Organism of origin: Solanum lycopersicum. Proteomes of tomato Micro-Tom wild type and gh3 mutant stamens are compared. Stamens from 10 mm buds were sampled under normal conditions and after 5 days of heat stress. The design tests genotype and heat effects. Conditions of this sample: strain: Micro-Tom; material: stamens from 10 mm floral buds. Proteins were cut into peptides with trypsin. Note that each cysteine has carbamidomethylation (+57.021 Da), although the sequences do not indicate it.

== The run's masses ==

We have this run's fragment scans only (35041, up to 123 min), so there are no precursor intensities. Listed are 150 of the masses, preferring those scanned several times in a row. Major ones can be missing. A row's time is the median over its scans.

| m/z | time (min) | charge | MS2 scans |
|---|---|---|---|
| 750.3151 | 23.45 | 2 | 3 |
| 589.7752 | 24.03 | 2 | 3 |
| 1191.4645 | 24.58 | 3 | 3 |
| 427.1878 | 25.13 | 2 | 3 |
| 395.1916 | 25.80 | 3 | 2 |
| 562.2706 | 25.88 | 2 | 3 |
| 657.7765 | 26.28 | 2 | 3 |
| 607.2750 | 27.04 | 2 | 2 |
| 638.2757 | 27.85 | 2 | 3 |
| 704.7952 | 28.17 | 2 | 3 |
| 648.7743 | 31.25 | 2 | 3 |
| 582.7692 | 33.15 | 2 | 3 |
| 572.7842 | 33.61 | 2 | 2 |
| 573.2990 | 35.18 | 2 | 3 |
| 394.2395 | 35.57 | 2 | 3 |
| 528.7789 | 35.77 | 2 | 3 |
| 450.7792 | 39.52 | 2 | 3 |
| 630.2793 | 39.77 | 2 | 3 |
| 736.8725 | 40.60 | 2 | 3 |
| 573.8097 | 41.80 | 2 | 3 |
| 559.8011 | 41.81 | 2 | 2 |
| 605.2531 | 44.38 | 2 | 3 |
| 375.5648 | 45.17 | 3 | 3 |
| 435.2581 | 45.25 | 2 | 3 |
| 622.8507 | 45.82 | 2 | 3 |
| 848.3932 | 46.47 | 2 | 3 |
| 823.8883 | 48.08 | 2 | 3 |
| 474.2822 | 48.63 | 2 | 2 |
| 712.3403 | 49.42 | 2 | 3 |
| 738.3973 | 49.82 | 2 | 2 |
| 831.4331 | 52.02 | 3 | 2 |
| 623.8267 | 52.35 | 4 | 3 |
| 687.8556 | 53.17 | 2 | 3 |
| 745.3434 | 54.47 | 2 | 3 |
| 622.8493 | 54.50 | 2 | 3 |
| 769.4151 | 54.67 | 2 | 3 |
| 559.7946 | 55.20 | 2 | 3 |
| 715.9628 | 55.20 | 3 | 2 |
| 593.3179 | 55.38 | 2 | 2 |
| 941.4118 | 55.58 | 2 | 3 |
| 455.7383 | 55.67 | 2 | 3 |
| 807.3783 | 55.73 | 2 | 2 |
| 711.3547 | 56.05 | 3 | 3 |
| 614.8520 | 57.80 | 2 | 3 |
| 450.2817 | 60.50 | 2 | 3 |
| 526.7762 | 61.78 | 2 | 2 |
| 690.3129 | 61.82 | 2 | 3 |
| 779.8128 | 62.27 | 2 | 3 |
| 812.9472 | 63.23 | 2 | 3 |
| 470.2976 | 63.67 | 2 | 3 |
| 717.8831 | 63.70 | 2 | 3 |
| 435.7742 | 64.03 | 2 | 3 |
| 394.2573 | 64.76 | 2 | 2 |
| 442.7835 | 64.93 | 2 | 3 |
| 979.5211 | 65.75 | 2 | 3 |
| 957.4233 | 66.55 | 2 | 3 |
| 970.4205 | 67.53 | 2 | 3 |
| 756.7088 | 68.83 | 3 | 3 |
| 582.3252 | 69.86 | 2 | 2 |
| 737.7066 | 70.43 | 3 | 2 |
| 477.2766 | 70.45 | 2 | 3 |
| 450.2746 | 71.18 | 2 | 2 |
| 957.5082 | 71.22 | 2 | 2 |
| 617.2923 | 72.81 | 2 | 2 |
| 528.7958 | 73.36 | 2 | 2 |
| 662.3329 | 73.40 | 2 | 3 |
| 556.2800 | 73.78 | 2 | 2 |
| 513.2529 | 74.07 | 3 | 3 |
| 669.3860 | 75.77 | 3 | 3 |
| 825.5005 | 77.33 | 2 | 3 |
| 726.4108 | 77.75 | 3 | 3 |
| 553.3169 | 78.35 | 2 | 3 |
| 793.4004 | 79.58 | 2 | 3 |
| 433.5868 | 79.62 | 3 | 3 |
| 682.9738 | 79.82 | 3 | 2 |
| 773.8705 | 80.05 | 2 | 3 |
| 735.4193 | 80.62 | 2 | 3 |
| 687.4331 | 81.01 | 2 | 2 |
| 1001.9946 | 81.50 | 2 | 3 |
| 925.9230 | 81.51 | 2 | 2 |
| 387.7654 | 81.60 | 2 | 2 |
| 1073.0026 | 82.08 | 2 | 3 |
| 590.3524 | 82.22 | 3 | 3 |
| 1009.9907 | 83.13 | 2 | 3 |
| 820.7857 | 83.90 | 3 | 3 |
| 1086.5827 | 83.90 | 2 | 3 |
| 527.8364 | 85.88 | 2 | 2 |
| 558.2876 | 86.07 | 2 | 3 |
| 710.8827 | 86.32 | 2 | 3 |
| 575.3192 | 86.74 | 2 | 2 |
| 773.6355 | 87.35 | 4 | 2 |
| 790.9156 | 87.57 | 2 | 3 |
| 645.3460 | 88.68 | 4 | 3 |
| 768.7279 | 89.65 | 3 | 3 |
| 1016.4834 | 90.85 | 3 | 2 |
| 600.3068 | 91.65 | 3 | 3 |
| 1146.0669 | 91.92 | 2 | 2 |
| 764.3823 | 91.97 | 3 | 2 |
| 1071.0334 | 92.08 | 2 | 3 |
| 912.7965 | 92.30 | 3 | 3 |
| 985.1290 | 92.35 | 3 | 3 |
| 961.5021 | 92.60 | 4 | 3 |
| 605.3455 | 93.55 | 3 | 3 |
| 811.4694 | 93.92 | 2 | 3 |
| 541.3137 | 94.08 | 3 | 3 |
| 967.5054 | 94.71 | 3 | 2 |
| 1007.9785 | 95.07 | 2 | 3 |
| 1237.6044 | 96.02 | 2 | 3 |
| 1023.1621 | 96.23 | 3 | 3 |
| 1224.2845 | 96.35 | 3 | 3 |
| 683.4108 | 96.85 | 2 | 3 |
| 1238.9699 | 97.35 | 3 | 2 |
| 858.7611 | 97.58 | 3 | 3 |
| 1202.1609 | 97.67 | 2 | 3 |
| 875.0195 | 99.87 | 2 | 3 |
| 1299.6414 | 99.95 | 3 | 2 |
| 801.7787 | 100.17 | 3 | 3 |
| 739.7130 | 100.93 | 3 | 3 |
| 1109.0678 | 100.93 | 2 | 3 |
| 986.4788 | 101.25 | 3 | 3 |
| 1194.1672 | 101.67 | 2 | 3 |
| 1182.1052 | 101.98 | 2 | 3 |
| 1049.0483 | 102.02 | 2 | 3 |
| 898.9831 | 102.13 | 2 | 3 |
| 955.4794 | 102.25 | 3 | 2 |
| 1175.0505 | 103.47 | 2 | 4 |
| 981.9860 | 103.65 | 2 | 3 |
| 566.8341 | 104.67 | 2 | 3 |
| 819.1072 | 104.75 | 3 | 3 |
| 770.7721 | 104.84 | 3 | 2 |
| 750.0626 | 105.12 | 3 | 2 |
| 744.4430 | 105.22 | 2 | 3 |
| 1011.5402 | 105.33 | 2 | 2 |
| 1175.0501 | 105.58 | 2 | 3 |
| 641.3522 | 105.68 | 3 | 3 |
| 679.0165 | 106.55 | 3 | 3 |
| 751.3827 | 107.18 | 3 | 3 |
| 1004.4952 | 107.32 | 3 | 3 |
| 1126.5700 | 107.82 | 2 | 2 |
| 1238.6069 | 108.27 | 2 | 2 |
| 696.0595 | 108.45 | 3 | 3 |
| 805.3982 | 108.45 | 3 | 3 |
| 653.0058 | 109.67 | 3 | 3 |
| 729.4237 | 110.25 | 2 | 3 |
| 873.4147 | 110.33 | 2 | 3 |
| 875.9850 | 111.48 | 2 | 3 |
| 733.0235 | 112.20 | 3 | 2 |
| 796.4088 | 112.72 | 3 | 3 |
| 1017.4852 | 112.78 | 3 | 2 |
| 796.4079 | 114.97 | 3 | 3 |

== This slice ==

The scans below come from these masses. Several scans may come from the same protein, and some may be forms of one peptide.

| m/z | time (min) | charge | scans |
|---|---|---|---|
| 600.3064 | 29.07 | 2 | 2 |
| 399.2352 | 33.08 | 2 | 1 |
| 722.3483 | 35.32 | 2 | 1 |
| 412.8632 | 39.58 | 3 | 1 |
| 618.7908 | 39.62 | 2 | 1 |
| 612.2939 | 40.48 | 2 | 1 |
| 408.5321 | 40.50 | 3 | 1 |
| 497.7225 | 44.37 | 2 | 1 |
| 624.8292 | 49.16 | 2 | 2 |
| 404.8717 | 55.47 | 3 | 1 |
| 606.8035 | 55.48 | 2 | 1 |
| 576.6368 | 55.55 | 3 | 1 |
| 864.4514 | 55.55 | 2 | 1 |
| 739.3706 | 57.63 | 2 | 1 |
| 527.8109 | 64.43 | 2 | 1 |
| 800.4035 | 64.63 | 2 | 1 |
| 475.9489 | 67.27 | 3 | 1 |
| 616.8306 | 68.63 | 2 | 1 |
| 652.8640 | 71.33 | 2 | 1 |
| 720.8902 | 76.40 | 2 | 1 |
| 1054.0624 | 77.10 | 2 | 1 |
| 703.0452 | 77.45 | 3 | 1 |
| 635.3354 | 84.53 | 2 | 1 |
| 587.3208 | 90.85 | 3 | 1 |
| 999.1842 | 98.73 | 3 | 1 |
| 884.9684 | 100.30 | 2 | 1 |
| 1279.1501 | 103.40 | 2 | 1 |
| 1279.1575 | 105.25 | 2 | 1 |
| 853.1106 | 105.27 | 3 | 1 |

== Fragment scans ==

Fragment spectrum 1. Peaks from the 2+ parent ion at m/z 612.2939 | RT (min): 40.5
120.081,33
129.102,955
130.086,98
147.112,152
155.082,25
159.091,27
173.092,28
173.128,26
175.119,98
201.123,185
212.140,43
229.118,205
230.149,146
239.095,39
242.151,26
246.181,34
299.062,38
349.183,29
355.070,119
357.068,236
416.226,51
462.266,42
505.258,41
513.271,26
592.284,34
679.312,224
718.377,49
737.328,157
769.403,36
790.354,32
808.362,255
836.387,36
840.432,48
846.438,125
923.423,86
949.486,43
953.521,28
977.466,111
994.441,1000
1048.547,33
Ion assignments: 175.119 = y(1), 505.258 = y(4), 592.284 = y(5), 679.312 = y(6), 808.362 = y(7), 994.441 = y(8), 230.149 = b(2), 416.226 = b(3), 790.354 = y(7)-H2O, 212.140 = b(2)-H2O, 159.091 = immonium W
Call: TKWESSSWGR - 0.99

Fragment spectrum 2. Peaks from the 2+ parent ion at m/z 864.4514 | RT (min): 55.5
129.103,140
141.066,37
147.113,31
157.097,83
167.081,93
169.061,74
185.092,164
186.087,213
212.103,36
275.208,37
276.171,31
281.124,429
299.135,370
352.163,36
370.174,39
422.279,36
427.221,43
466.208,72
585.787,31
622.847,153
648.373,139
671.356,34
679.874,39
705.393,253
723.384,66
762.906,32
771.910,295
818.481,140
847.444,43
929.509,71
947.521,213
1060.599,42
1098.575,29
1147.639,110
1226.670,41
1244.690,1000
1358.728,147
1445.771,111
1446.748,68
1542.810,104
Ion assignments: 147.113 = y(1), 275.208 = y(2), 422.279 = y(3), 648.373 = y(5), 705.393 = y(6), 818.481 = y(7), 947.521 = y(8), 1060.599 = y(9), 1147.639 = y(10), 1244.690 = y(11), 622.847 = y(11)^2, 1358.728 = y(12), 679.874 = y(12)^2, 1445.771 = y(13), 723.384 = y(13)^2, 1542.810 = y(14), 771.910 = y(14)^2, 186.087 = b(2), 370.174 = b(4), 129.103 = y(1)-H2O, 929.509 = y(8)-H2O, 1226.670 = y(11)-H2O, 671.356 = y(12)-NH3^2, 762.906 = y(14)-H2O^2, 169.061 = b(2)-NH3, 352.163 = b(4)-H2O, 466.208 = b(5)-H2O, 157.097 = internal-PS-CO, 167.081 = internal-PS-H2O, 185.092 = internal-PS, 212.103 = internal-NP, 276.171 = internal-FK, 281.124 = internal-NPS-H2O, 299.135 = internal-NPS, 427.221 = internal-PSIE
Call: ANPSNPSIELGPEFKK - 0.99

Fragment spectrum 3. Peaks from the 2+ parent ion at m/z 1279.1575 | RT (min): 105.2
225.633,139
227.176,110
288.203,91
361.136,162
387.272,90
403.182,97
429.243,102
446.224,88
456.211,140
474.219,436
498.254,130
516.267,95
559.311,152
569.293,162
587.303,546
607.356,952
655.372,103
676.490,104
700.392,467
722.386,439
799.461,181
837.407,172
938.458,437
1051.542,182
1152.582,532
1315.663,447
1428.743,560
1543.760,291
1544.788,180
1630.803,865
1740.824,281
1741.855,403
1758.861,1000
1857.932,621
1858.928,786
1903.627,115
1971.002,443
Ion assignments: 288.203 = y(2), 387.272 = y(3), 607.356 = y(5), 722.386 = y(6), 837.407 = y(7), 938.458 = y(8), 1051.542 = y(9), 1152.582 = y(10), 1315.663 = y(11), 1428.743 = y(12), 1543.760 = y(13), 1630.803 = y(14), 1758.861 = y(15), 1857.932 = y(16), 1971.002 = y(17), 361.136 = b(4), 474.219 = b(5), 587.303 = b(6), 700.392 = b(7), 799.461 = b(8), 1740.824 = y(15)-H2O, 1741.855 = y(15)-NH3, 456.211 = b(5)-H2O, 569.293 = b(6)-H2O, 446.224 = a(5), 559.311 = a(6), 227.176 = internal-LL, 403.182 = internal-SSDL, 1858.928 = y(16) 13C
Call: ASSDLLLVQSDLYTLTDDGYVIR - 0.99

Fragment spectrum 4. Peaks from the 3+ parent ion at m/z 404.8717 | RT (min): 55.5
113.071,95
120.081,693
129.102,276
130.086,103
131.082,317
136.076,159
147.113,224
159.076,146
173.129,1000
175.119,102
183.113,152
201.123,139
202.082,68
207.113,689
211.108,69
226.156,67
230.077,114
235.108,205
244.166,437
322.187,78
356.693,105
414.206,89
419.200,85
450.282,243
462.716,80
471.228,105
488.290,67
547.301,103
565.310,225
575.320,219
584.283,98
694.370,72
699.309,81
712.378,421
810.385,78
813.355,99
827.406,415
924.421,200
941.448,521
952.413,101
Ion assignments: 147.113 = y(1), 450.282 = y(3), 565.310 = y(4), 712.378 = y(5), 356.693 = y(5)^2, 827.406 = y(6), 414.206 = y(6)^2, 941.448 = y(7), 471.228 = y(7)^2, 159.076 = b(2), 129.102 = y(1)-H2O, 130.086 = y(1)-NH3, 547.301 = y(4)-H2O, 694.370 = y(5)-H2O, 810.385 = y(6)-NH3, 924.421 = y(7)-NH3, 462.716 = y(7)-NH3^2, 131.082 = a(2), 244.166 = a(3), 173.129 = internal-SL-CO, 183.113 = internal-SL-H2O, 201.123 = internal-SL, 202.082 = internal-ND-CO, 230.077 = internal-ND, 120.081 = immonium F
Call: ASLNDFDRFK - 0.99

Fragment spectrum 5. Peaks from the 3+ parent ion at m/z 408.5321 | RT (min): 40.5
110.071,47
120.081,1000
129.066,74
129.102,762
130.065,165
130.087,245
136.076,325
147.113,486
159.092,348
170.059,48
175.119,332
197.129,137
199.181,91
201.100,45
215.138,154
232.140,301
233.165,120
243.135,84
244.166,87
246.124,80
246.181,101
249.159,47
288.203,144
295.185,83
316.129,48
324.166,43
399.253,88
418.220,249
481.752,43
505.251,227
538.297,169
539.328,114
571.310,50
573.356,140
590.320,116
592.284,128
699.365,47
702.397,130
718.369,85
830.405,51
The same neutral mass as scan 1, at another charge and at about the same time. Shared peaks include scan 1's y(1), y(4) and y(5).
Ion assignments: 175.119 = y(1), 232.140 = y(2), 418.220 = y(3), 505.251 = y(4), 592.284 = y(5), 201.100 = y(3)-NH3^2, 159.092 = immonium W
Call: TKWESSSWGR - 0.99

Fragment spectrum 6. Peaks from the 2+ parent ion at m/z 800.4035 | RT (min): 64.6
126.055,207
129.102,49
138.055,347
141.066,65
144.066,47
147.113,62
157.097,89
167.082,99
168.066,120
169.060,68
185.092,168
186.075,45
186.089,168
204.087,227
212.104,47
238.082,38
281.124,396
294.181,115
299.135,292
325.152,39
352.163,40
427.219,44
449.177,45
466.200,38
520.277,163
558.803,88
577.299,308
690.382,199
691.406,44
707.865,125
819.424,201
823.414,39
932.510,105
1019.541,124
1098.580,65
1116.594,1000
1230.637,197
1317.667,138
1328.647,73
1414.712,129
Compared with scan 2, this peptide measures about 128.10 Da lighter. The peaks in common include that scan's b(2) and y(1). Moved by the same mass: scan 2's y(3) to 294.181 (y(2) here), y(5) to 520.277 (y(4) here), y(6) to 577.299 (y(5) here), y(7) to 690.382 (y(6) here), y(8) to 819.424 (y(7) here).
Ion assignments: 147.113 = y(1), 294.181 = y(2), 520.277 = y(4), 577.299 = y(5), 690.382 = y(6), 819.424 = y(7), 932.510 = y(8), 1019.541 = y(9), 1116.594 = y(10), 558.803 = y(10)^2, 1230.637 = y(11), 1317.667 = y(12), 1414.712 = y(13), 707.865 = y(13)^2, 186.089 = b(2), 129.102 = y(1)-H2O, 1098.580 = y(10)-H2O, 169.060 = b(2)-NH3, 352.163 = b(4)-H2O, 466.200 = b(5)-H2O, 157.097 = internal-PS-CO, 167.082 = internal-PS-H2O, 185.092 = internal-PS, 212.104 = internal-NP, 281.124 = internal-NPS-H2O, 299.135 = internal-NPS, 427.219 = internal-PSIE
Call: ANPSNPSIELGPEFK - 0.99

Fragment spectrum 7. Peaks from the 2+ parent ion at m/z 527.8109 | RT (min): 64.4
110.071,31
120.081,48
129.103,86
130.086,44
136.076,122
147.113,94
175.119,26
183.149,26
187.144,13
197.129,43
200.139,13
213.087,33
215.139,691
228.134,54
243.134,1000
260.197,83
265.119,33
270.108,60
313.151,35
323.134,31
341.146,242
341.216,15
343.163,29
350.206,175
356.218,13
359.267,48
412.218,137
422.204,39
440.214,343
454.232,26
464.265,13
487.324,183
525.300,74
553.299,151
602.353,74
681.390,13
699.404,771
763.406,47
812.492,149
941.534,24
Ion assignments: 147.113 = y(1), 260.197 = y(2), 359.267 = y(3), 487.324 = y(5), 602.353 = y(6), 699.404 = y(7), 350.206 = y(7)^2, 812.492 = y(8), 941.534 = y(9), 243.134 = b(2), 356.218 = b(3), 129.103 = y(1)-H2O, 130.086 = y(1)-NH3, 681.390 = y(7)-H2O, 215.139 = a(2), 213.087 = internal-PD, 228.134 = internal-GAV, 270.108 = internal-PDG, 341.146 = internal-PDGA, 341.216 = internal-GAVI, 343.163 = internal-DGAV, 440.214 = internal-PDGAV, 553.299 = internal-PDGAVI
Call: LEIPDGAVIK - 0.99

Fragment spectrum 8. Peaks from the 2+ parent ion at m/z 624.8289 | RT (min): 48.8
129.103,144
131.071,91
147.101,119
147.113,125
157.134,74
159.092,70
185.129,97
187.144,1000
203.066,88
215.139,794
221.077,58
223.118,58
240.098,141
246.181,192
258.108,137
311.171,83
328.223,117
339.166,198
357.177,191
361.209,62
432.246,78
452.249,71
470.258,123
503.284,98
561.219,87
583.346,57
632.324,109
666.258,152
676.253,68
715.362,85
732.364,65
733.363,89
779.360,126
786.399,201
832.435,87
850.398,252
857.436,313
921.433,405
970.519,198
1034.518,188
Ion assignments: 147.113 = y(1), 246.181 = y(2), 361.209 = y(3), 432.246 = y(4), 503.284 = y(5), 632.324 = y(6), 779.360 = y(7), 850.398 = y(8), 921.433 = y(9), 1034.518 = y(10), 215.139 = b(2), 328.223 = b(3), 129.103 = y(1)-H2O, 715.362 = y(7)-CH4SO, 786.399 = y(8)-CH4SO, 857.436 = y(9)-CH4SO, 970.519 = y(10)-CH4SO, 187.144 = a(2), 157.134 = internal-IA-CO, 185.129 = internal-IA, 258.108 = internal-AAD, 357.177 = internal-AADV
Call: TLIAAM[Oxidation]EAADVK - 0.99

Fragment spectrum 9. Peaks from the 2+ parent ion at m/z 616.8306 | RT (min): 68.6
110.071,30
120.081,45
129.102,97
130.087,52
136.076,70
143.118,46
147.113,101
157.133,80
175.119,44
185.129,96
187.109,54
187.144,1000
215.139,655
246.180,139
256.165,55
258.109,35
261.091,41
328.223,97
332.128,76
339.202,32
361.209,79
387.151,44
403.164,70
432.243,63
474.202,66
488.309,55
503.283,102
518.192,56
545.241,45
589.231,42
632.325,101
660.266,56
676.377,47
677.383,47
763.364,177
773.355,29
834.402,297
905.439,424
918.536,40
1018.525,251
Compared with scan 8, the neutral mass is about 16.00 Da lighter. The peaks in common include scan 8's b(2), b(3), y(1), y(2), y(3), y(4), y(5) and y(6). Shifted by that mass: that scan's y(7) to 763.364, y(8) to 834.402, y(9) to 905.439, y(10) to 1018.525.
Ion assignments: 147.113 = y(1), 246.180 = y(2), 361.209 = y(3), 432.243 = y(4), 503.283 = y(5), 632.325 = y(6), 763.364 = y(7), 834.402 = y(8), 905.439 = y(9), 1018.525 = y(10), 215.139 = b(2), 328.223 = b(3), 129.102 = y(1)-H2O, 130.087 = y(1)-NH3, 187.144 = a(2), 157.133 = internal-IA-CO, 185.129 = internal-IA, 256.165 = internal-IAA, 258.109 = internal-AAD, 261.091 = internal-ME, 332.128 = internal-AME, 387.151 = internal-EAAD, 403.164 = internal-AAME
Call: TLIAAMEAADVK - 0.99

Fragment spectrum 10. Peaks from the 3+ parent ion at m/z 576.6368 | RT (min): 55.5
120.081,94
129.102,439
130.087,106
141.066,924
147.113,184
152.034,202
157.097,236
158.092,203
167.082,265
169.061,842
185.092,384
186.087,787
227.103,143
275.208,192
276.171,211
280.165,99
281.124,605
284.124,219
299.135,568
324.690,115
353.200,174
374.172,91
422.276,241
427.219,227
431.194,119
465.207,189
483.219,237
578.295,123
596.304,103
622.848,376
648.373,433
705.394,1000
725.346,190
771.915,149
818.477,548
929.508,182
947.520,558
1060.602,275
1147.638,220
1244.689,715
Same neutral mass as scan 2, at another charge and at about the same time. Shared peaks include scan 2's y(6), y(7), y(8), y(9), y(10), y(11), y(11)^2 and y(14)^2.
Ion assignments: 147.113 = y(1), 275.208 = y(2), 422.276 = y(3), 648.373 = y(5), 324.690 = y(5)^2, 705.394 = y(6), 353.200 = y(6)^2, 818.477 = y(7), 947.520 = y(8), 1060.602 = y(9), 1147.638 = y(10), 1244.689 = y(11), 622.848 = y(11)^2, 771.915 = y(14)^2, 186.087 = b(2), 129.102 = y(1)-H2O, 130.087 = y(1)-NH3, 929.508 = y(8)-H2O, 169.061 = b(2)-NH3, 158.092 = a(2), 157.097 = internal-PS-CO, 167.082 = internal-PS-H2O, 185.092 = internal-PS, 227.103 = internal-PE, 276.171 = internal-FK, 281.124 = internal-NPS-H2O, 284.124 = internal-GPE, 299.135 = internal-NPS, 374.172 = internal-PEF, 427.219 = internal-PSIE, 431.194 = internal-GPEF, 483.219 = internal-PSNPS, 596.304 = internal-PSNPSI, 120.081 = immonium F
Call: ANPSNPSIELGPEFKK - 0.99

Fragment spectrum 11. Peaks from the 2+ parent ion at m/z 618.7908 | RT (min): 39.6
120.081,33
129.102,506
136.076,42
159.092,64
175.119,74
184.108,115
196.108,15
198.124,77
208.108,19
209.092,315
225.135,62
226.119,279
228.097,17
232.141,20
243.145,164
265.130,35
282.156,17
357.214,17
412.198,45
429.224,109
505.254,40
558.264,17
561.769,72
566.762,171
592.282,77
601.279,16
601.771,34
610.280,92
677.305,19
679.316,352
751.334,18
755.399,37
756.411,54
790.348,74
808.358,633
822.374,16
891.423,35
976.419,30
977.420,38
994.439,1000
Ion assignments: 175.119 = y(1), 232.141 = y(2), 505.254 = y(4), 592.282 = y(5), 679.316 = y(6), 808.358 = y(7), 994.439 = y(8), 561.769 = y(9)^2, 243.145 = b(2), 429.224 = b(3), 558.264 = b(4), 790.348 = y(7)-H2O, 976.419 = y(8)-H2O, 977.420 = y(8)-NH3, 225.135 = b(2)-H2O, 226.119 = b(2)-NH3, 412.198 = b(3)-NH3, 610.280 = prec-NH3^2, 159.092 = immonium W
Call: NKWESSSWGR - 0.99

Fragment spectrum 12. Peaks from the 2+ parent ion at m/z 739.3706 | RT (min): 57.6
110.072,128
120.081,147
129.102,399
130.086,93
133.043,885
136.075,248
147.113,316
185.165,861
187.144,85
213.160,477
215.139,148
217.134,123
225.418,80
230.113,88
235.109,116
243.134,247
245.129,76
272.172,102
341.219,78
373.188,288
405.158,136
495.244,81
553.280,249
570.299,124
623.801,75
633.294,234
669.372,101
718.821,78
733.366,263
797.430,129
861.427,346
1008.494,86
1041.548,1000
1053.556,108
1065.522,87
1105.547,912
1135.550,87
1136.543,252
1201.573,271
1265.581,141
Ion assignments: 272.172 = y(2), 733.366 = y(6), 861.427 = y(7), 1008.494 = y(8), 1105.547 = y(9), 553.280 = y(9)^2, 1265.581 = y(10), 633.294 = y(10)^2, 213.160 = b(2), 373.188 = b(3), 570.299 = y(5)-CH4SO, 669.372 = y(6)-CH4SO, 797.430 = y(7)-CH4SO, 1041.548 = y(9)-CH4SO, 1201.573 = y(10)-CH4SO, 185.165 = a(2), 217.134 = internal-PF-CO, 245.129 = internal-PF, 405.158 = internal-CPF, 120.081 = immonium F, 133.043 = immonium C(cam)
Call: IVCPFQVM[Oxidation]QSPR - 0.99

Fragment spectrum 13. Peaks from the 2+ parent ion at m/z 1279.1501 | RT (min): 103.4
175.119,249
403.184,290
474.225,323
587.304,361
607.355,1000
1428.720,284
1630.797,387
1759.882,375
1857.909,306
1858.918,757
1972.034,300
Same precursor as scan 3, but 2 min earlier. Shared peaks include that scan's b(5), b(6), y(5), y(12), y(14) and y(16).
Ion assignments: 175.119 = y(1), 607.355 = y(5), 1428.720 = y(12), 1630.797 = y(14), 1857.909 = y(16), 474.225 = b(5), 587.304 = b(6), 403.184 = internal-SSDL
Call: ASSDLLLVQSDLYTLTDDGYVIR - 0.90

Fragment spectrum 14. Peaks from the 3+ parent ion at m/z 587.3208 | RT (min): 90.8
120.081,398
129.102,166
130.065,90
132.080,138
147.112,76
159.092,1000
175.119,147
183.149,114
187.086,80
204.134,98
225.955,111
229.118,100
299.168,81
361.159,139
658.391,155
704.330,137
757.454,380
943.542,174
Ion assignments: 147.112 = y(1), 658.391 = y(6), 757.454 = y(7), 943.542 = y(8), 704.330 = b(6), 129.102 = y(1)-H2O, 299.168 = internal-LNA, 120.081 = immonium F, 159.092 = immonium W
Call: IFNTNNLWVNLNAVK - 0.90

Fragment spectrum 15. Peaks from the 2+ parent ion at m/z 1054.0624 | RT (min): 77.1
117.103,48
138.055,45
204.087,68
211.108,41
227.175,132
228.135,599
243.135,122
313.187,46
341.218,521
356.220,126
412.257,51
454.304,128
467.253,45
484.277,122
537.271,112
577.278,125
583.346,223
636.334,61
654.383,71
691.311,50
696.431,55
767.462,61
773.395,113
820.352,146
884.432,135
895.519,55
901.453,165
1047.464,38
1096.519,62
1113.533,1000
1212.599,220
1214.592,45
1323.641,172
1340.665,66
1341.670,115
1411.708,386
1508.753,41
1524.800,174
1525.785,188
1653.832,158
Ion assignments: 537.271 = y(4), 636.334 = y(5), 773.395 = y(6), 901.453 = y(7), 1113.533 = y(9), 1212.599 = y(10), 1340.665 = y(11), 1411.708 = y(12), 1524.800 = y(13), 1653.832 = y(14), 228.135 = b(2), 341.218 = b(3), 454.304 = b(4), 583.346 = b(5), 696.431 = b(6), 767.462 = b(7), 895.519 = b(8), 884.432 = y(7)-NH3, 1096.519 = y(9)-NH3, 1323.641 = y(11)-NH3, 211.108 = b(2)-NH3, 227.175 = internal-LL, 243.135 = internal-LE, 313.187 = internal-IAQ, 356.220 = internal-LLE, 412.257 = internal-IAQV, 484.277 = internal-QLLE
Call: VQLLEIAQVPDQHVNEFK - 0.99

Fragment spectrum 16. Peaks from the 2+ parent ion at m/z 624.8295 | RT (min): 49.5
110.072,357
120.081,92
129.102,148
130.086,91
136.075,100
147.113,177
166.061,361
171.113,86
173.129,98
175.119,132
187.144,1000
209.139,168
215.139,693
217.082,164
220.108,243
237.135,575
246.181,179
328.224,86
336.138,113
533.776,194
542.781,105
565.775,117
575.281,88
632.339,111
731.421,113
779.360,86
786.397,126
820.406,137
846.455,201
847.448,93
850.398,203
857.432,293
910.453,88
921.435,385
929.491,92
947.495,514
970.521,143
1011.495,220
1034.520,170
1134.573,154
The same precursor as scan 8. Recurring here: that scan's b(2), b(3), y(1), y(2), y(7), y(8), y(9) and y(10).
Ion assignments: 147.113 = y(1), 246.181 = y(2), 779.360 = y(7), 850.398 = y(8), 921.435 = y(9), 1034.520 = y(10), 215.139 = b(2), 328.224 = b(3), 129.102 = y(1)-H2O, 130.086 = y(1)-NH3, 786.397 = y(8)-CH4SO, 857.432 = y(9)-CH4SO, 970.521 = y(10)-CH4SO, 187.144 = a(2)
Call: TLIAAM[Oxidation]EAADVK - 0.99

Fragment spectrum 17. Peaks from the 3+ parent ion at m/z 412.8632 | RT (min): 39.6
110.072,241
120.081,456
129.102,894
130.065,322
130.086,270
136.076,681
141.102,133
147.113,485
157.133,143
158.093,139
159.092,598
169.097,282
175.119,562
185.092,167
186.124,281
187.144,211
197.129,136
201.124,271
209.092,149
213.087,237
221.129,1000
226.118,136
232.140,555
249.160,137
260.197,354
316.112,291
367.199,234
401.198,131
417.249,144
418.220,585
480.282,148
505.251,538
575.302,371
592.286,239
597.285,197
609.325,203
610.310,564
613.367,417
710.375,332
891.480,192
Same neutral mass as scan 11, at another charge and at about the same time. The peaks in common include scan 11's y(1), y(2), y(4) and y(5).
Ion assignments: 175.119 = y(1), 232.140 = y(2), 418.220 = y(3), 505.251 = y(4), 592.286 = y(5), 158.093 = y(1)-NH3, 401.198 = y(3)-NH3, 226.118 = b(2)-NH3, 159.092 = immonium W
Call: NKWESSSWGR - 0.98

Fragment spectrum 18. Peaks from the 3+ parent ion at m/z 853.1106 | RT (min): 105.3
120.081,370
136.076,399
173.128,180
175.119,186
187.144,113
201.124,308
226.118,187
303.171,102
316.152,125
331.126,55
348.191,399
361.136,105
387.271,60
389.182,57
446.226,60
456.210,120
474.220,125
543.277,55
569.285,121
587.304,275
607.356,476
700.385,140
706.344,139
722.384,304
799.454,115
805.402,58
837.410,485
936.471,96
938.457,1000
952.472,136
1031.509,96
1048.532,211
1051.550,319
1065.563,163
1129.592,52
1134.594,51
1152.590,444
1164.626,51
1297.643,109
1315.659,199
The same neutral mass as scan 3, in a different charge state and at about the same time. Recurring here: that scan's y(3), y(5), y(6), y(7), y(8), y(9), y(10) and y(11).
Ion assignments: 175.119 = y(1), 387.271 = y(3), 607.356 = y(5), 722.384 = y(6), 837.410 = y(7), 938.457 = y(8), 1051.550 = y(9), 1152.590 = y(10), 1315.659 = y(11), 361.136 = b(4), 474.220 = b(5), 587.304 = b(6), 700.385 = b(7), 799.454 = b(8), 1297.643 = y(11)-H2O, 456.210 = b(5)-H2O, 446.226 = a(5), 316.152 = internal-SDL, 331.126 = internal-QSD, 136.076 = immonium Y
Call: ASSDLLLVQSDLYTLTDDGYVIR - 0.90

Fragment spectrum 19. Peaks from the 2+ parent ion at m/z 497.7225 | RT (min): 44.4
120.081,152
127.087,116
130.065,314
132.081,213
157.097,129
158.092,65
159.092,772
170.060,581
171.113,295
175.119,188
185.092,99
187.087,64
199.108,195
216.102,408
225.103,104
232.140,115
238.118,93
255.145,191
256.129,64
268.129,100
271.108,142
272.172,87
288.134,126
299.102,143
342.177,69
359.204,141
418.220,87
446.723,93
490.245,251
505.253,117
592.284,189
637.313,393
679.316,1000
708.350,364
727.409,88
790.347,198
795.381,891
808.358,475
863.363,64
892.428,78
Relative to scan 1, this peptide measures about 229.14 Da lighter. Shared peaks include that scan's y(1), y(4), y(5), y(6) and y(7).
Ion assignments: 175.119 = y(1), 232.140 = y(2), 418.220 = y(3), 505.253 = y(4), 592.284 = y(5), 679.316 = y(6), 808.358 = y(7), 158.092 = y(1)-NH3, 790.347 = y(7)-H2O, 288.134 = a(2), 159.092 = immonium W
Call: WESSSWGR - 0.99

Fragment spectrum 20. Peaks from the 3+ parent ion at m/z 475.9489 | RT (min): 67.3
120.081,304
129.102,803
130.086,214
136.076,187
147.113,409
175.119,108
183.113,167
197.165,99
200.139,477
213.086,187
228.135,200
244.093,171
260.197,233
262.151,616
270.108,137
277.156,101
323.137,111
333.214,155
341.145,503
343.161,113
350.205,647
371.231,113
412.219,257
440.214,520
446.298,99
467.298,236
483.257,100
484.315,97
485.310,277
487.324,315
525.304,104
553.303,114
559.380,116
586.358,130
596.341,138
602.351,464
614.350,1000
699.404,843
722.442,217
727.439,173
Relative to scan 7, the neutral mass is about 371.22 Da heavier. Shared peaks include that scan's y(1), y(2), y(5), y(6), y(7) and y(7)^2. Moved by the same mass: that scan's b(2) to 614.350 (b(6) here), b(3) to 727.439 (b(7) here).
Ion assignments: 147.113 = y(1), 260.197 = y(2), 487.324 = y(5), 602.351 = y(6), 699.404 = y(7), 350.205 = y(7)^2, 485.310 = b(5), 614.350 = b(6), 727.439 = b(7), 129.102 = y(1)-H2O, 130.086 = y(1)-NH3, 467.298 = b(5)-H2O, 596.341 = b(6)-H2O, 586.358 = a(6), 213.086 = internal-PD, 244.093 = internal-DGA, 270.108 = internal-PDG, 341.145 = internal-PDGA, 343.161 = internal-DGAV, 371.231 = internal-KLE, 440.214 = internal-PDGAV, 484.315 = internal-KLEI
Call: SGVKLEIPDGAVIK - 0.99
Probably co-isolated: NLYIISVK, 2+, precursor 475.29. Ions: 228.135 = b(2), 333.214 = y(3), 446.298 = y(4), 559.380 = y(5), 722.442 = y(6)

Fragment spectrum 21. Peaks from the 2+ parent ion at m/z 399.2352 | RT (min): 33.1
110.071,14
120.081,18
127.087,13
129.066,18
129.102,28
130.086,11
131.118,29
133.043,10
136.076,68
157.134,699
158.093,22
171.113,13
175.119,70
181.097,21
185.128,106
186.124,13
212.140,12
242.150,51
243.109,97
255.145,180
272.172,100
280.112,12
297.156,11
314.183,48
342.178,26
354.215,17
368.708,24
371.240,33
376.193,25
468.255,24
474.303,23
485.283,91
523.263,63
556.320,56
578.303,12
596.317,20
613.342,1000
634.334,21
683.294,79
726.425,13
Ion assignments: 175.119 = y(1), 272.172 = y(2), 371.240 = y(3), 485.283 = y(4), 556.320 = y(5), 613.342 = y(6), 726.425 = y(7), 185.128 = b(2), 242.150 = b(3), 158.093 = y(1)-NH3, 255.145 = y(2)-NH3, 354.215 = y(3)-NH3, 468.255 = y(4)-NH3, 596.317 = y(6)-NH3, 157.134 = a(2), 129.066 = internal-GA, 171.113 = internal-IG, 243.109 = internal-GAN, 342.178 = internal-GANV
Call: AIGANVPR - 0.99

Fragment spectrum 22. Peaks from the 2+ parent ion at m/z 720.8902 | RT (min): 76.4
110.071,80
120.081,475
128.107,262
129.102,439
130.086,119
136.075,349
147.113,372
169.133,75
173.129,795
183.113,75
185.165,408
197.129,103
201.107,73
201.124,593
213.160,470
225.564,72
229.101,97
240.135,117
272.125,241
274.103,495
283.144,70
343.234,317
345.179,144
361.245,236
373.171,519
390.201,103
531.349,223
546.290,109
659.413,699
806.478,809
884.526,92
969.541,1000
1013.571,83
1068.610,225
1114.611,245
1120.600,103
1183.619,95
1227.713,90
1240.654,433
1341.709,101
Ion assignments: 147.113 = y(1), 361.245 = y(3), 531.349 = y(5), 659.413 = y(7), 806.478 = y(8), 969.541 = y(9), 1068.610 = y(10), 1240.654 = y(12), 1341.709 = y(13), 201.124 = b(2), 373.171 = b(4), 129.102 = y(1)-H2O, 130.086 = y(1)-NH3, 343.234 = y(3)-H2O, 183.113 = b(2)-H2O, 240.135 = b(3)-H2O, 173.129 = a(2), 345.179 = a(4), 272.125 = internal-GDV, 274.103 = internal-TGD, 120.081 = immonium F, 136.075 = immonium Y
Call: VTGDVYFGAGITLK - 0.99

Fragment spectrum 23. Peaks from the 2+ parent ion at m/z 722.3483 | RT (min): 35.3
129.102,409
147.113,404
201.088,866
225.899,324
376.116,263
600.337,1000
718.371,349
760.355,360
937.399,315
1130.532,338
Ion assignments: 147.113 = y(1), 600.337 = y(5), 1130.532 = y(9), 201.088 = b(2), 129.102 = y(1)-H2O
Call: AEINQQCPNELK - 0.90

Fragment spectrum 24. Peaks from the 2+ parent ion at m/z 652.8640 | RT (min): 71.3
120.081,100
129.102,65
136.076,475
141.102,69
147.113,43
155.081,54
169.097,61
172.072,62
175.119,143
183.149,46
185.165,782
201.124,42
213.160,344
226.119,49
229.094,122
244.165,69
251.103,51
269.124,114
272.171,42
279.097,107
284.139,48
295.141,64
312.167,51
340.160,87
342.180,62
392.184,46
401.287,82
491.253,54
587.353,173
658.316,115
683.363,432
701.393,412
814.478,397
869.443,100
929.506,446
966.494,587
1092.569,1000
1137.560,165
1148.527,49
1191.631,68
Ion assignments: 175.119 = y(1), 401.287 = y(3), 587.353 = y(5), 701.393 = y(6), 814.478 = y(7), 929.506 = y(8), 1092.569 = y(9), 1191.631 = y(10), 213.160 = b(2), 491.253 = b(4), 185.165 = a(2), 172.072 = internal-NG, 251.103 = internal-YD-CO, 279.097 = internal-YD, 392.184 = internal-YDI, 136.076 = immonium Y
Call: LVYDINGEILR - 0.99

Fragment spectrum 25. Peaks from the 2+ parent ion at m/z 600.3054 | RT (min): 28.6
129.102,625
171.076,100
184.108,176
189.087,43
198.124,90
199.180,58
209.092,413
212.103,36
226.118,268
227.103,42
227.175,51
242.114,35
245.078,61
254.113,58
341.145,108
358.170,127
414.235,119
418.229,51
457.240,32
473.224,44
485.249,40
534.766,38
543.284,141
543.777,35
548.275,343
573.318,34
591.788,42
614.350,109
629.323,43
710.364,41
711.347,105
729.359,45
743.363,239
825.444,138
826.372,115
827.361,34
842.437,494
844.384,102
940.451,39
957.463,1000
Ion assignments: 473.224 = y(4), 629.323 = y(5), 743.363 = y(6), 842.437 = y(7), 957.463 = y(8), 543.284 = y(9)^2, 358.170 = b(3), 457.240 = b(4), 534.766 = b(9)^2, 940.451 = y(8)-NH3, 226.118 = b(2)-NH3, 341.145 = b(3)-NH3, 710.364 = b(6)-NH3, 591.788 = prec-NH3^2, 209.092 = internal-PE-H2O, 227.103 = internal-PE, 245.078 = internal-ED, 485.249 = internal-DVNR
Call: NKDVNRPEDI - 0.99

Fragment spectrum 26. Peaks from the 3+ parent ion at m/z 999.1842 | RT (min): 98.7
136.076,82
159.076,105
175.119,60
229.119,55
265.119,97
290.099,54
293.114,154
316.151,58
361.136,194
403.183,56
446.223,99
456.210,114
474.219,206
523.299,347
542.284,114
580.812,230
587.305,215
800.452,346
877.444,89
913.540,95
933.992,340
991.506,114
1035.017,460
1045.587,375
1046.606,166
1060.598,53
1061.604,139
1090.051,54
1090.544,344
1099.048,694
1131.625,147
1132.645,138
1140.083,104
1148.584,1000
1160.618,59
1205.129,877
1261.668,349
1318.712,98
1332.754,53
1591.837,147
Relative to scan 18, the neutral mass is about 438.22 Da heavier. The peaks in common include that scan's b(4), b(5), b(6) and y(1). Shifted by that mass: that scan's y(5) to 1045.587 (y(9) here), y(6) to 1160.618 (y(10) here).
Ion assignments: 175.119 = y(1), 1045.587 = y(9), 523.299 = y(9)^2, 1160.618 = y(10), 580.812 = y(10)^2, 877.444 = y(15)^2, 933.992 = y(16)^2, 991.506 = y(17)^2, 1035.017 = y(18)^2, 1099.048 = y(19)^2, 1148.584 = y(20)^2, 1205.129 = y(21)^2, 1261.668 = y(22)^2, 159.076 = b(2), 361.136 = b(4), 474.219 = b(5), 587.305 = b(6), 1090.051 = y(19)-H2O^2, 1090.544 = y(19)-NH3^2, 456.210 = b(5)-H2O, 446.223 = a(5), 229.119 = internal-DL, 265.119 = internal-YT, 290.099 = internal-SSD, 316.151 = internal-SDL, 403.183 = internal-SSDL, 136.076 = immonium Y
Call: ASSDLLLVQSDLYTLTDDGYVIRNPAR - 0.99

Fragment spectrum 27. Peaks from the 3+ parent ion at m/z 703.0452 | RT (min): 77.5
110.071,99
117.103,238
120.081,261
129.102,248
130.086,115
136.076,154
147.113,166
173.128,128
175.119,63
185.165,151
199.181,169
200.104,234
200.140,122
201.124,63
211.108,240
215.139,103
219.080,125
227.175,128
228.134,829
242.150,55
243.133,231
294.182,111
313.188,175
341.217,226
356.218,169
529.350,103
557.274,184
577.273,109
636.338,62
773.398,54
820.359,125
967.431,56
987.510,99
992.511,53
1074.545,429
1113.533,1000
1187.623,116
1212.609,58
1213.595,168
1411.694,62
The same neutral mass as scan 15, in a different charge state and at about the same time. The peaks in common include that scan's b(2), b(3), y(5), y(6), y(9), y(10) and y(12).
Ion assignments: 147.113 = y(1), 294.182 = y(2), 636.338 = y(5), 773.398 = y(6), 1113.533 = y(9), 557.274 = y(9)^2, 1212.609 = y(10), 1411.694 = y(12), 228.134 = b(2), 341.217 = b(3), 129.102 = y(1)-H2O, 130.086 = y(1)-NH3, 211.108 = b(2)-NH3, 200.140 = a(2), 199.181 = internal-LL-CO, 200.104 = internal-AQ, 215.139 = internal-LE-CO, 227.175 = internal-LL, 242.150 = internal-QL, 243.133 = internal-LE, 313.188 = internal-IAQ, 356.218 = internal-LLE, 577.273 = internal-PDQHV, 110.071 = immonium H, 120.081 = immonium F
Call: VQLLEIAQVPDQHVNEFK - 0.99

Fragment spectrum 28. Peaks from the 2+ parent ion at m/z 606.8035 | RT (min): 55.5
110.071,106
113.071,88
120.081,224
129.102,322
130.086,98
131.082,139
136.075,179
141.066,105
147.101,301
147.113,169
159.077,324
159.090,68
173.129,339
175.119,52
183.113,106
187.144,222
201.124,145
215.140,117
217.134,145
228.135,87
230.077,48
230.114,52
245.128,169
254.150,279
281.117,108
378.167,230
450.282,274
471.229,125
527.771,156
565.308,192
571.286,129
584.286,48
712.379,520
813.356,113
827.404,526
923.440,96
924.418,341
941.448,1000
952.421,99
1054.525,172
The same neutral mass as scan 4, in a different charge state and at about the same time. Recurring here: scan 4's b(2), y(1), y(3), y(4), y(5), y(6), y(7) and y(7)^2.
Ion assignments: 147.113 = y(1), 450.282 = y(3), 565.308 = y(4), 712.379 = y(5), 827.404 = y(6), 941.448 = y(7), 471.229 = y(7)^2, 1054.525 = y(8), 527.771 = y(8)^2, 571.286 = y(9)^2, 159.077 = b(2), 129.102 = y(1)-H2O, 130.086 = y(1)-NH3, 923.440 = y(7)-H2O, 924.418 = y(7)-NH3, 141.066 = b(2)-H2O, 254.150 = b(3)-H2O, 131.082 = a(2), 173.129 = internal-SL-CO, 183.113 = internal-SL-H2O, 201.124 = internal-SL, 228.135 = internal-LN, 230.077 = internal-ND, 120.081 = immonium F
Call: ASLNDFDRFK - 0.99

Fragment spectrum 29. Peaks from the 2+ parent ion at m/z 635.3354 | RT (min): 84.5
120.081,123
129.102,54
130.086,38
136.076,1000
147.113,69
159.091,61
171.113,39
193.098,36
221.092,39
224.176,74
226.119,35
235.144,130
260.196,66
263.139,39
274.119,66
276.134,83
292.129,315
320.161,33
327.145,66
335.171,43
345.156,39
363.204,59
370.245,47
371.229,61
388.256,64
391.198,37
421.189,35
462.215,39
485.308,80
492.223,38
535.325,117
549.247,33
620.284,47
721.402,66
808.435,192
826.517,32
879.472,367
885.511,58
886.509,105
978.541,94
Ion assignments: 147.113 = y(1), 260.196 = y(2), 388.256 = y(3), 535.325 = y(4), 721.402 = y(5), 808.435 = y(6), 879.472 = y(7), 978.541 = y(8), 292.129 = b(3), 391.198 = b(4), 129.102 = y(1)-H2O, 130.086 = y(1)-NH3, 370.245 = y(3)-H2O, 371.229 = y(3)-NH3, 274.119 = b(3)-H2O, 363.204 = a(4), 171.113 = internal-VA, 193.098 = internal-GY-CO, 221.092 = internal-GY, 235.144 = internal-YV-CO, 263.139 = internal-YV, 276.134 = internal-FQ, 320.161 = internal-GYV, 327.145 = internal-ASW-H2O, 345.156 = internal-ASW, 421.189 = internal-SWF, 462.215 = internal-WFQ, 492.223 = internal-ASWF, 549.247 = internal-SWFQ, 120.081 = immonium F, 136.076 = immonium Y, 159.091 = immonium W
Call: AGYVASWFQIK - 0.99

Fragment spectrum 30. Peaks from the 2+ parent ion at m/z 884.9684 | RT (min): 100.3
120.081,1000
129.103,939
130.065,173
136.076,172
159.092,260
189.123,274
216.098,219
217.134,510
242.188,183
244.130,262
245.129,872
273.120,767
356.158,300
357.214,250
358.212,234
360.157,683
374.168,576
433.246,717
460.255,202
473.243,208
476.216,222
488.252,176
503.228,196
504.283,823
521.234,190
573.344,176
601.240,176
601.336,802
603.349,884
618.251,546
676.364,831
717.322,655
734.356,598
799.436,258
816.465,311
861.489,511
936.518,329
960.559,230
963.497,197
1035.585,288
Ion assignments: 189.123 = y(2), 433.246 = y(4), 676.364 = y(6), 936.518 = y(8), 1035.585 = y(9), 273.120 = b(3), 374.168 = b(4), 521.234 = b(5), 460.255 = y(8)-NH3^2, 356.158 = b(4)-H2O, 503.228 = b(5)-H2O, 618.251 = b(6)-NH3, 717.322 = b(7)-NH3, 216.098 = internal-NT, 217.134 = internal-PF-CO, 242.188 = internal-IK, 244.130 = internal-KD, 245.129 = internal-PF, 357.214 = internal-IKD, 358.212 = internal-PFI, 360.157 = internal-DPF, 488.252 = internal-KDPF, 504.283 = internal-FIKD, 120.081 = immonium F
Call: TGNTFNVVFIKDPFIG - 0.99

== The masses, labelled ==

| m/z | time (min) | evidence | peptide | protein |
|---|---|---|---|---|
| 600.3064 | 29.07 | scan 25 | NKDVNRPEDI | UTP--glucose-1-phosphate uridylyltransferase (A0A3Q7GKC8) |
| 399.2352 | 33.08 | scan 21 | AIGANVPR | UTP--glucose-1-phosphate uridylyltransferase (A0A3Q7GKC8) |
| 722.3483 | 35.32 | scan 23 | AEINQQCPNELK | endo-1,3(4)-beta-glucanase (A0AAB0B1P8) |
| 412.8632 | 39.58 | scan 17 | NKWESSSWGR | Large ribosomal subunit protein eL14 domain-containing protein (A0A3Q7H1Y4) |
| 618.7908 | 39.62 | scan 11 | NKWESSSWGR | Large ribosomal subunit protein eL14 domain-containing protein (A0A3Q7H1Y4) |
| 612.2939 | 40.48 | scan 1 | TKWESSSWGR | a variant or close relative of Large ribosomal subunit protein eL14 domain-containing protein (A0A3Q7H1Y4) |
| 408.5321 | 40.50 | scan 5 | TKWESSSWGR | a variant or close relative of Large ribosomal subunit protein eL14 domain-containing protein (A0A3Q7H1Y4) |
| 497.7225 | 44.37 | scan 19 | WESSSWGR | Large ribosomal subunit protein eL14 domain-containing protein (A0A3Q7H1Y4) |
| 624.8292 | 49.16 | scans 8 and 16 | TLIAAM[Oxidation]EAADVK | Large ribosomal subunit protein eL14 domain-containing protein (A0A3Q7H1Y4) |
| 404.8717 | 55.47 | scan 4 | ASLNDFDRFK | Large ribosomal subunit protein eL14 domain-containing protein (A0A3Q7H1Y4) |
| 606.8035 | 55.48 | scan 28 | ASLNDFDRFK | Large ribosomal subunit protein eL14 domain-containing protein (A0A3Q7H1Y4) |
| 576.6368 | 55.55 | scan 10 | ANPSNPSIELGPEFKK | UTP--glucose-1-phosphate uridylyltransferase (A0A3Q7GKC8) |
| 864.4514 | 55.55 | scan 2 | ANPSNPSIELGPEFKK | UTP--glucose-1-phosphate uridylyltransferase (A0A3Q7GKC8) |
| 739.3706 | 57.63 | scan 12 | IVCPFQVM[Oxidation]QSPR | Uncharacterized protein (A0A3Q7GDM0) |
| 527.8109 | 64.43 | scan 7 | LEIPDGAVIK | UTP--glucose-1-phosphate uridylyltransferase (A0A3Q7GKC8) |
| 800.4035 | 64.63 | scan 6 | ANPSNPSIELGPEFK | UTP--glucose-1-phosphate uridylyltransferase (A0A3Q7GKC8) |
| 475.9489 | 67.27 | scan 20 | SGVKLEIPDGAVIK | UTP--glucose-1-phosphate uridylyltransferase (A0A3Q7GKC8) |
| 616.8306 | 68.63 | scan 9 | TLIAAMEAADVK | Large ribosomal subunit protein eL14 domain-containing protein (A0A3Q7H1Y4) |
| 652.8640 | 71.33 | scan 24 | LVYDINGEILR | Uncharacterized protein (A0A3Q7GDM0) |
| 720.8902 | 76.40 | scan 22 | VTGDVYFGAGITLK | UTP--glucose-1-phosphate uridylyltransferase (A0A3Q7GKC8) |
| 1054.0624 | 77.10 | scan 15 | VQLLEIAQVPDQHVNEFK | UTP--glucose-1-phosphate uridylyltransferase (A0A3Q7GKC8) |
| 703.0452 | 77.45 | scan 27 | VQLLEIAQVPDQHVNEFK | UTP--glucose-1-phosphate uridylyltransferase (A0A3Q7GKC8) |
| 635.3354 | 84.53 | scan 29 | AGYVASWFQIK | Uncharacterized protein (A0A3Q7GDM0) |
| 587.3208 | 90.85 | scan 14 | IFNTNNLWVNLNAVK | UTP--glucose-1-phosphate uridylyltransferase (A0A3Q7GKC8) |
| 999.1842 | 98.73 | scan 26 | ASSDLLLVQSDLYTLTDDGYVIRNPAR | UTP--glucose-1-phosphate uridylyltransferase (A0A3Q7GKC8) |
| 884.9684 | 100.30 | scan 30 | TGNTFNVVFIKDPFIG | Uncharacterized protein (A0A3Q7GDM0) |
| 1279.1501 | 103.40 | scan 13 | ASSDLLLVQSDLYTLTDDGYVIR | UTP--glucose-1-phosphate uridylyltransferase (A0A3Q7GKC8) |
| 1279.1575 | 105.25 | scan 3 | ASSDLLLVQSDLYTLTDDGYVIR | UTP--glucose-1-phosphate uridylyltransferase (A0A3Q7GKC8) |
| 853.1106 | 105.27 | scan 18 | ASSDLLLVQSDLYTLTDDGYVIR | UTP--glucose-1-phosphate uridylyltransferase (A0A3Q7GKC8) |

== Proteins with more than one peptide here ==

- Scans 1, 4, 5, 8, 9, 11, 16, 17, 19 and 28: 5 peptides of Large ribosomal subunit protein eL14 domain-containing protein (LOC101262929, A0A3Q7H1Y4) or of its close relatives.
- Scans 2, 3, 6, 7, 10, 13, 14, 15, 18, 20, 21, 22, 25, 26 and 27: 11 peptides of UTP--glucose-1-phosphate uridylyltransferase (A0A3Q7GKC8). These scans cover residues 274-291, 298-312, 353-360, 368-410, 432-445 and 454-477 of its 477 residues.
- Scans 12, 24, 29 and 30: 4 peptides of Uncharacterized protein (LOC101261997, A0A3Q7GDM0). These scans cover residues 31-41, 70-81, 145-155 and 194-209 of its 211 residues.